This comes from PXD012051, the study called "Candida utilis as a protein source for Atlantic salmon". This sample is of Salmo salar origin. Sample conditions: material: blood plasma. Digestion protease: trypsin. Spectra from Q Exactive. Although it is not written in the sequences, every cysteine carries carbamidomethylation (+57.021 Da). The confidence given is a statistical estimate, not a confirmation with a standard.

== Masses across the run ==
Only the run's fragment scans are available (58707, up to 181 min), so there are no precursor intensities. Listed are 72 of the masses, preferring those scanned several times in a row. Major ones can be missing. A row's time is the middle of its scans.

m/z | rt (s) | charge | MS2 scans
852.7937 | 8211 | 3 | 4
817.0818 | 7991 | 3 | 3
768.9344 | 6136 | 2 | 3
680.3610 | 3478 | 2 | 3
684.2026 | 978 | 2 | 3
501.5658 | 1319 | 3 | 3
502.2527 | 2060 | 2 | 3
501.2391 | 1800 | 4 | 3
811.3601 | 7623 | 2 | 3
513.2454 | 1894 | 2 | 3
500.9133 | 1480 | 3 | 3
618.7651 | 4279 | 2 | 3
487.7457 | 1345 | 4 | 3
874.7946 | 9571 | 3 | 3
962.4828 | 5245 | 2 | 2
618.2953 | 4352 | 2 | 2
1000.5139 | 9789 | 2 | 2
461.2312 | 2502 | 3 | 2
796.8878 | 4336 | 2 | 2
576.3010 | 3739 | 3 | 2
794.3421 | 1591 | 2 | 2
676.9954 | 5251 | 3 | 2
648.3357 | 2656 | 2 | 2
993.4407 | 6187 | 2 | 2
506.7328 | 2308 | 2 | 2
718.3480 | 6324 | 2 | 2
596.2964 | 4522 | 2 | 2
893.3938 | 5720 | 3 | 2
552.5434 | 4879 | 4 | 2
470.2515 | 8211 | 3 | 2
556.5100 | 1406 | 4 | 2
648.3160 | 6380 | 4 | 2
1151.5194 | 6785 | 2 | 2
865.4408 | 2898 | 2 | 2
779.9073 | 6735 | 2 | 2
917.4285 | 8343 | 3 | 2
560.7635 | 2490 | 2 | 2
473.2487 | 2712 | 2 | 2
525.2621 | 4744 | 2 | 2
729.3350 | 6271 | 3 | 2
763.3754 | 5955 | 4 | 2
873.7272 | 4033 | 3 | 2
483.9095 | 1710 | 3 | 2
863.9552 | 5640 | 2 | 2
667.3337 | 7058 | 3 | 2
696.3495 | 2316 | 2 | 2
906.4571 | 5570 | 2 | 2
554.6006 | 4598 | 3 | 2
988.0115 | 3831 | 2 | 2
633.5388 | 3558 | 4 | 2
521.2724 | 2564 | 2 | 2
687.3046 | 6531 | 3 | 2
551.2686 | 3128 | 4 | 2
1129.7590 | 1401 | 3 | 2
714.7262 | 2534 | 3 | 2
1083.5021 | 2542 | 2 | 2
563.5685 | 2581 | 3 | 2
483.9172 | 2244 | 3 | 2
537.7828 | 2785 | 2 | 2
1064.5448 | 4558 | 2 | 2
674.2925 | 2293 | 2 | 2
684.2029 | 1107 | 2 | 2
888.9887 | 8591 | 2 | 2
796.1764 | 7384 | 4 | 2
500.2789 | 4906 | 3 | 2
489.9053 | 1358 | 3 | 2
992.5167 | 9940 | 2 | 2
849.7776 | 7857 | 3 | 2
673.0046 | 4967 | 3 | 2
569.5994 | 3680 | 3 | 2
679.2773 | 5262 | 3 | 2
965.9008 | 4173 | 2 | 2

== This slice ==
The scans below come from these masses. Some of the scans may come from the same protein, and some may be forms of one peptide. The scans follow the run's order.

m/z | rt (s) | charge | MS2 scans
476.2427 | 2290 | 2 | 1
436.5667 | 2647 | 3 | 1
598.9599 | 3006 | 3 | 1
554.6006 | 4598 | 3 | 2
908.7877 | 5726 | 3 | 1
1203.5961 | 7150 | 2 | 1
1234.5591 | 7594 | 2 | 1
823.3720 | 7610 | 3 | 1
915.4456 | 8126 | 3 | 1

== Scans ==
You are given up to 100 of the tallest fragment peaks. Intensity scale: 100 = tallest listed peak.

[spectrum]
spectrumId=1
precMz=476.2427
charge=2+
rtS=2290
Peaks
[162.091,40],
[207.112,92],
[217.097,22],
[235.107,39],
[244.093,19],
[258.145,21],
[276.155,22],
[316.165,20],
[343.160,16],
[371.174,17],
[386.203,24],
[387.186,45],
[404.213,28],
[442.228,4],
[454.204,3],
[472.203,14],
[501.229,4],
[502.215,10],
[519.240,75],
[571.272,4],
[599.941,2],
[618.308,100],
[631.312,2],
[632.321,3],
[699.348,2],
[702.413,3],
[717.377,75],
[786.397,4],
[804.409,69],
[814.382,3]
Assigned peaks: {"y2 +EK": 276.155, "y3 +Q": 404.213, "y4 +D": 519.240, "y5 +V": 618.308, "y6 +V": 717.377, "y7 +S": 804.409, "b2 +FS": 235.107, "y2-H2O": 258.145, "y3-H2O": 386.203, "y3-NH3": 387.186, "y4-H2O": 501.229, "y4-NH3": 502.215, "y7-H2O": 786.397, "b2-H2O": 217.097, "b3-H2O": 316.165, "a2": 207.112, "internal DQ": 244.093, "internal VDQ": 343.160, "internal VVDQ": 442.228, "internal VDQE": 472.203}
Sequences that fit: {"FSVVDQEK": 0.99}
Source protein: Beta-enolase (ENO3, B5DGQ7)

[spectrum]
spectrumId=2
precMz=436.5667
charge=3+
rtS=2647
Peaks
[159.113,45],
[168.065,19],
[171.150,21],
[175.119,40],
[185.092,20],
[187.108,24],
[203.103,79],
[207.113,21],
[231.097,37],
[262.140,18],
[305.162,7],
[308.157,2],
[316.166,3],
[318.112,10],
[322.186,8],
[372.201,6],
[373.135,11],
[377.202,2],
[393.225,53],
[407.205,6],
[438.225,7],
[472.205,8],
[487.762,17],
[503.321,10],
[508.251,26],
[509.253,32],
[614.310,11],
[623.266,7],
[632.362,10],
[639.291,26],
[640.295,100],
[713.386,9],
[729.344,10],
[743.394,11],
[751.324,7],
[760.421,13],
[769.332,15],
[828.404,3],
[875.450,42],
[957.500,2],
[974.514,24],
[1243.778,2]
Against scan 1, this peptide measures about 356.21 Da heavier. Moved by the same mass: that scan's y2 to 632.362 (y5 here), y3 to 760.421 (y6 here), y4 to 875.450 (y7 here), y5 to 974.514 (y8 here).
Assigned peaks: {"y2 +DK": 262.140, "y4 +KI": 503.321, "y5 +E": 632.362, "y6 +Q": 760.421, "y7 +D": 875.450, "y7^2": 438.225, "y8 +V": 974.514, "y8^2": 487.762, "y6-NH3": 743.394, "y6-NH3^2": 372.201, "y8-NH3": 957.500, "b3-H2O": 316.166, "a2": 207.113, "internal DQE": 373.135, "internal VDQE": 472.205}
Sequences that fit: {"FSVVDQEKIDK": 0.99}
Source protein: a variant or close relative of Beta-enolase (ENO3, B5DGQ7)

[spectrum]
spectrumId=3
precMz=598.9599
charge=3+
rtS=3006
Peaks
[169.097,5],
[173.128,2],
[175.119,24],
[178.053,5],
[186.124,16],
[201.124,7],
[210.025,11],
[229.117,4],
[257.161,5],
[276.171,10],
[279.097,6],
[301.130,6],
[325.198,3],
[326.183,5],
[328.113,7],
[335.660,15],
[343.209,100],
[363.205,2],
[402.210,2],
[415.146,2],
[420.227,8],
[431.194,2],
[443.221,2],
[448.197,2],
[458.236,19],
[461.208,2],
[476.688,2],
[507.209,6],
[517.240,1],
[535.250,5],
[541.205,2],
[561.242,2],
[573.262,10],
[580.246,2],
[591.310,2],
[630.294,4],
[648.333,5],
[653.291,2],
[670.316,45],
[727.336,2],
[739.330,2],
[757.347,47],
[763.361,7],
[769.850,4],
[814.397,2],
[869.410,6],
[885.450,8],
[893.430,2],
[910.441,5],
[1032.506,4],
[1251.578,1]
Assigned peaks: {"y1 +R": 175.119, "y3 +PA": 343.209, "y4 +D": 458.236, "y5 +D": 573.262, "y6 +P": 670.316, "y6^2": 335.660, "y7 +S": 757.347, "y8 +K": 885.450, "y8^2": 443.221, "y9 +F": 1032.506, "y13^2": 769.850, "b3 +AGK": 257.161, "b4 +Y": 420.227, "b5 +D": 535.250, "b6 +L": 648.333, "b7 +D": 763.361, "y3-H2O": 325.198, "y3-NH3": 326.183, "y6-NH3": 653.291, "y7-H2O": 739.330, "b4-H2O": 402.210, "b5-H2O": 517.240, "internal PA": 169.097, "internal GK": 186.124, "internal DL-CO": 201.124, "internal DL": 229.117, "internal FK": 276.171, "internal YD": 279.097, "internal PDD": 328.113, "internal FKS": 363.205, "internal SPDD": 415.146, "internal YDLD": 507.209}
Sequences that fit: {"AGKYDLDFKSPDDPAR": 0.99}
Source protein: Beta-enolase (ENO3, B5DGQ7)

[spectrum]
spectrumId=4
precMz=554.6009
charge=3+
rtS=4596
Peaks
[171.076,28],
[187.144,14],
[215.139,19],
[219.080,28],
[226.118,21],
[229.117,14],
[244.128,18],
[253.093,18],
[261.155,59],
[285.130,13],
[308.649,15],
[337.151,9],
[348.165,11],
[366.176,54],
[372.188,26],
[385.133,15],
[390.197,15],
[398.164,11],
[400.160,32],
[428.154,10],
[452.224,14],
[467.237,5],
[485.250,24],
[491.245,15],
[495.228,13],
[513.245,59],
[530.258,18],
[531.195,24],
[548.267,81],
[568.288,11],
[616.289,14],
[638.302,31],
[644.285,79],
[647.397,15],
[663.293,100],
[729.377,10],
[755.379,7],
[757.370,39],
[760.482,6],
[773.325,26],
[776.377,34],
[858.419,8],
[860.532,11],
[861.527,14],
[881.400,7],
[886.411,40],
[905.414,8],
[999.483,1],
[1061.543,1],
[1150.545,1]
Assigned peaks: {"y2 +NK": 261.155, "y3 +E": 390.197, "y4 +T": 491.245, "y5 +G": 548.267, "y6 +D": 663.293, "y7 +L": 776.377, "y8 +E": 905.414, "b2 +ID": 229.117, "b3 +H": 366.176, "b4 +F": 513.245, "b5 +M": 644.285, "b6 +L": 757.370, "b7 +E": 886.411, "y2-NH3": 244.128, "y3-H2O": 372.188, "y5-H2O": 530.258, "b3-H2O": 348.165, "a4": 485.250, "a5": 616.289, "a6": 729.377, "a7": 858.419, "internal DH": 253.093, "internal DHF": 400.160}
Sequences that fit: {"IDHFMLELDGTENK": 0.99}
Source protein: Beta-enolase (ENO3, B5DGQ7)

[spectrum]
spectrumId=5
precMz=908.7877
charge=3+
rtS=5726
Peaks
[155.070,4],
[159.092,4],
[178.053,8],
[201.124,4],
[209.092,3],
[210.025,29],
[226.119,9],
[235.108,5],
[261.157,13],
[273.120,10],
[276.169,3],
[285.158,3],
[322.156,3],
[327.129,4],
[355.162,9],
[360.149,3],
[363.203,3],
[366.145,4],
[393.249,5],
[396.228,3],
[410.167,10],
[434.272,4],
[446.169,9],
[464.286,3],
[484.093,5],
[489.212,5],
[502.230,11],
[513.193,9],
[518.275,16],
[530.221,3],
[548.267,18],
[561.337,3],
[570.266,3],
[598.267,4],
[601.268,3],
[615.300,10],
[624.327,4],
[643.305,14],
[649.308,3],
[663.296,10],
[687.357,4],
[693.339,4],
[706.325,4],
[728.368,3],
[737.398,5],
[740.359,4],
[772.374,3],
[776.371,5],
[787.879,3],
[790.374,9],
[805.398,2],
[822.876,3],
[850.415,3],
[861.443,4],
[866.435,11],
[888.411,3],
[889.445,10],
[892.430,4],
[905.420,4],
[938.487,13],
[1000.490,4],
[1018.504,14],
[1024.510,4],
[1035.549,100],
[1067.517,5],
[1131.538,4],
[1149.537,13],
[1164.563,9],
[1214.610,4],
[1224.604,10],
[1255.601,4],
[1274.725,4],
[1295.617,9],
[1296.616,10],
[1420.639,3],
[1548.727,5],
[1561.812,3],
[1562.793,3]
Assigned peaks: {"y2 +NK": 261.157, "y5 +GTE": 548.267, "y6 +D": 663.296, "y7 +L": 776.371, "y8 +E": 905.420, "y9 +L": 1018.504, "y10 +M": 1149.537, "y11 +F": 1296.616, "y13 +DH": 1548.727, "b2 +KF": 276.169, "b3 +S": 363.203, "b5 +VV": 561.337, "y8-NH3": 888.411, "y9-H2O": 1000.490, "y10-H2O": 1131.538, "y14-NH3^2": 822.876}
Sequences that fit: {"KFSVVDQEKIDHFMLELDGTENK selected as M+2": 0.90, "KFSVVDQ[Deamidated]EKIDHFMLELDGTENK selected as M+1": 0.05}
Source protein: Beta-enolase (ENO3, B5DGQ7)

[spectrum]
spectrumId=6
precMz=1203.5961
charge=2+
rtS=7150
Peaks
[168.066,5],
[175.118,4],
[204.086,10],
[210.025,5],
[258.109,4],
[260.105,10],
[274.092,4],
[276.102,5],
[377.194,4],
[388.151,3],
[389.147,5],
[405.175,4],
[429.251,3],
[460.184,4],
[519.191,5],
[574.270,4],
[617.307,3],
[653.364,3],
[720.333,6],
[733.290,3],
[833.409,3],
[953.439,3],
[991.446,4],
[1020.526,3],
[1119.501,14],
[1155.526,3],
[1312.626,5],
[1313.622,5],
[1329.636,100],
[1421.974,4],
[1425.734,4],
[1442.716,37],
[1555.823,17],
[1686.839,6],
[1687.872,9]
Assigned peaks: {"y1 +R": 175.118, "y3 +AM": 377.194, "y8": 991.446, "y10 +GA": 1119.501, "y12 +PI": 1329.636, "y13 +L": 1442.716, "y14 +I": 1555.823, "y15 +M": 1686.839, "b6": 720.333, "y12-NH3": 1312.626, "internal QE": 258.109, "internal MQ": 260.105, "internal MQE": 389.147, "internal QEF": 405.175, "internal AMQE": 460.184, "y12-NH3 iso1": 1313.622}
Sequences that fit: {"LAMQEFMILPIGASNFHEAMR": 0.90}
Source protein: Beta-enolase (ENO3, B5DGQ7)

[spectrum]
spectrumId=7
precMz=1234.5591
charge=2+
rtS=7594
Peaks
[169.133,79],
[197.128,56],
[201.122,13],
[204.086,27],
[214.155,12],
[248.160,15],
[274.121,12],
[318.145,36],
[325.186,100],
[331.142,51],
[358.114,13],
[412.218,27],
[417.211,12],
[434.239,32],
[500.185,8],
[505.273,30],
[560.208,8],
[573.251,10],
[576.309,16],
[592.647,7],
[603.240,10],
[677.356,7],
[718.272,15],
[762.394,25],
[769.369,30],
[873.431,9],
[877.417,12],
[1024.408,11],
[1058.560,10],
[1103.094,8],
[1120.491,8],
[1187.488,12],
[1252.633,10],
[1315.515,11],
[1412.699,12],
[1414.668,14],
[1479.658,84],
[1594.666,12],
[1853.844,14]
Assigned peaks: {"y2 +TK": 248.160, "y3 +W": 434.239, "y4 +A": 505.273, "y5 +A": 576.309, "y6 +W": 762.394, "y7 +D": 877.417, "y9 +QD": 1120.491, "y12 +PFD": 1479.658, "y13 +D": 1594.666, "b3 +GYP": 318.145, "b4 +V": 417.211, "internal PVQ": 325.186, "internal PVQS": 412.218, "internal PFDQD": 603.240}
Sequences that fit: {"GYPVQSIEDPFDQDDWAAWTK": 0.99}
Source protein: Beta-enolase (ENO3, B5DGQ7)

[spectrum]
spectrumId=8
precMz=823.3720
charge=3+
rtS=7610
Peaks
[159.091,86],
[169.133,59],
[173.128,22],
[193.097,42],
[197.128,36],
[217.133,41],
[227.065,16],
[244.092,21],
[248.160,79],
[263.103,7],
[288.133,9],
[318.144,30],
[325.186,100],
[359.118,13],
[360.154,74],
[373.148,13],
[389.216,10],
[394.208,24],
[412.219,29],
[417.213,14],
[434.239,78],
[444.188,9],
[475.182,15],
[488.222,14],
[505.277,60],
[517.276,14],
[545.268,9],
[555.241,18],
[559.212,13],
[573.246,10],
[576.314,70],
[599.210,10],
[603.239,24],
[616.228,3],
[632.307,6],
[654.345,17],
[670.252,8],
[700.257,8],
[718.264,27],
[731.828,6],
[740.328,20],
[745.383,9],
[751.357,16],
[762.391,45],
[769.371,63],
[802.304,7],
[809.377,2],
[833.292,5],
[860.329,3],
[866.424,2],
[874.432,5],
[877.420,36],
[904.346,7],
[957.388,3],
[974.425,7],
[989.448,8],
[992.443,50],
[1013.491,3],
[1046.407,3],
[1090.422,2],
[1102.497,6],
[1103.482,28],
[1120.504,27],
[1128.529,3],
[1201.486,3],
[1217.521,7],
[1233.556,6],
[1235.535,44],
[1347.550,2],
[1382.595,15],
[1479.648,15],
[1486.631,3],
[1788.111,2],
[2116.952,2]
The same neutral mass as scan 7, in a different charge state and at about the same time. The peaks in common include that scan's y2, y3, y4, y5, y6, y7, y9 and y12.
Assigned peaks: {"y2 +TK": 248.160, "y3 +W": 434.239, "y4 +A": 505.277, "y5 +A": 576.314, "y6 +W": 762.391, "y7 +D": 877.420, "y8 +D": 992.443, "y9 +Q": 1120.504, "y10 +D": 1235.535, "y11 +F": 1382.595, "y12 +P": 1479.648, "y12^2": 740.328, "b3 +GYP": 318.144, "b4 +V": 417.213, "b5 +Q": 545.268, "b6 +S": 632.307, "b7 +I": 745.383, "b8 +E": 874.432, "b9 +D": 989.448, "y8-H2O": 974.425, "y9-H2O": 1102.497, "y9-NH3": 1103.482, "y10-H2O": 1217.521, "a2": 193.097, "a4": 389.216, "a5": 517.276, "internal PV-CO": 169.133, "internal PV": 197.128, "internal DQ": 244.092, "internal FD": 263.103, "internal WT": 288.133, "internal PVQ": 325.186, "internal DQD": 359.118, "internal DPF": 360.154, "internal DWA": 373.148, "internal PVQS": 412.219, "internal DWAA": 444.188, "internal DPFD": 475.182, "internal PFDQD": 603.239, "internal PVQSIE": 654.345, "internal PFDQDD": 718.264, "imm W": 159.091}
Sequences that fit: {"GYPVQSIEDPFDQDDWAAWTK": 0.99}
Source protein: Beta-enolase (ENO3, B5DGQ7)

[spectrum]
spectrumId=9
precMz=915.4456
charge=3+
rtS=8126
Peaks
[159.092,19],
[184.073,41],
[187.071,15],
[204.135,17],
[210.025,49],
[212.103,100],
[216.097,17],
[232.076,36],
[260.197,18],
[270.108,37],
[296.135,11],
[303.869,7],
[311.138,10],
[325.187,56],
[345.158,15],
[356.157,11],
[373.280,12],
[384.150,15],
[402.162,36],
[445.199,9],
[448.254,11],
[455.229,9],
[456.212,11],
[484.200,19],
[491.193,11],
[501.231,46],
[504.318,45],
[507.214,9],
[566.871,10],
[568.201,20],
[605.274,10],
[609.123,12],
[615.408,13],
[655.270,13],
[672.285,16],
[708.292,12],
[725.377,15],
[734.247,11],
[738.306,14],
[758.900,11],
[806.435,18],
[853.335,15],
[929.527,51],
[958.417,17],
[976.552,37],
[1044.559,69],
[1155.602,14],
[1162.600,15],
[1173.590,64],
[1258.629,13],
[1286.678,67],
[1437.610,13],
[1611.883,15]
Assigned peaks: {"y2 +LK": 260.197, "y3 +L": 373.280, "y5 +LE": 615.408, "y8 +NEA": 929.527, "y9 +N[Deamidated]": 1044.559, "y10 +E": 1173.590, "y11 +L": 1286.678, "b2 +DA": 187.071, "b4 +TN": 402.162, "b5 +V": 501.231, "b3-H2O": 270.108, "b4-H2O": 384.150, "b5-NH3": 484.200, "b7-H2O": 655.270, "internal PNI": 325.187}
Sequences that fit: {"DATNVGDEGGFAPNILEN[Deamidated]NEALELLK": 0.85, "none of these": 0.15}
Source protein: Beta-enolase (ENO3, B5DGQ7)

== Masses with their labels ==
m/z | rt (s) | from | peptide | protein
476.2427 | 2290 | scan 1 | FSVVDQEK | ENO3
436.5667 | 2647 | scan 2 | FSVVDQEKIDK | a variant or close relative of ENO3
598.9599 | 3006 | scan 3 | AGKYDLDFKSPDDPAR | ENO3
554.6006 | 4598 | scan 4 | IDHFMLELDGTENK | ENO3
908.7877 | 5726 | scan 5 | KFSVVDQEKIDHFMLELDGTENK selected as M+2 | ENO3
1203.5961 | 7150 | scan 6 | LAMQEFMILPIGASNFHEAMR | ENO3
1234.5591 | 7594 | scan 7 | GYPVQSIEDPFDQDDWAAWTK | ENO3
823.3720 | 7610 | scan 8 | GYPVQSIEDPFDQDDWAAWTK | ENO3
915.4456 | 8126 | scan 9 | DATNVGDEGGFAPNILEN[Deamidated]NEALELLK | ENO3

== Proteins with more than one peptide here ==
- Scans 1, 2, 3, 4, 5, 6, 7, 8 and 9: 8 peptides of Beta-enolase (ENO3, B5DGQ7) or of its close relatives.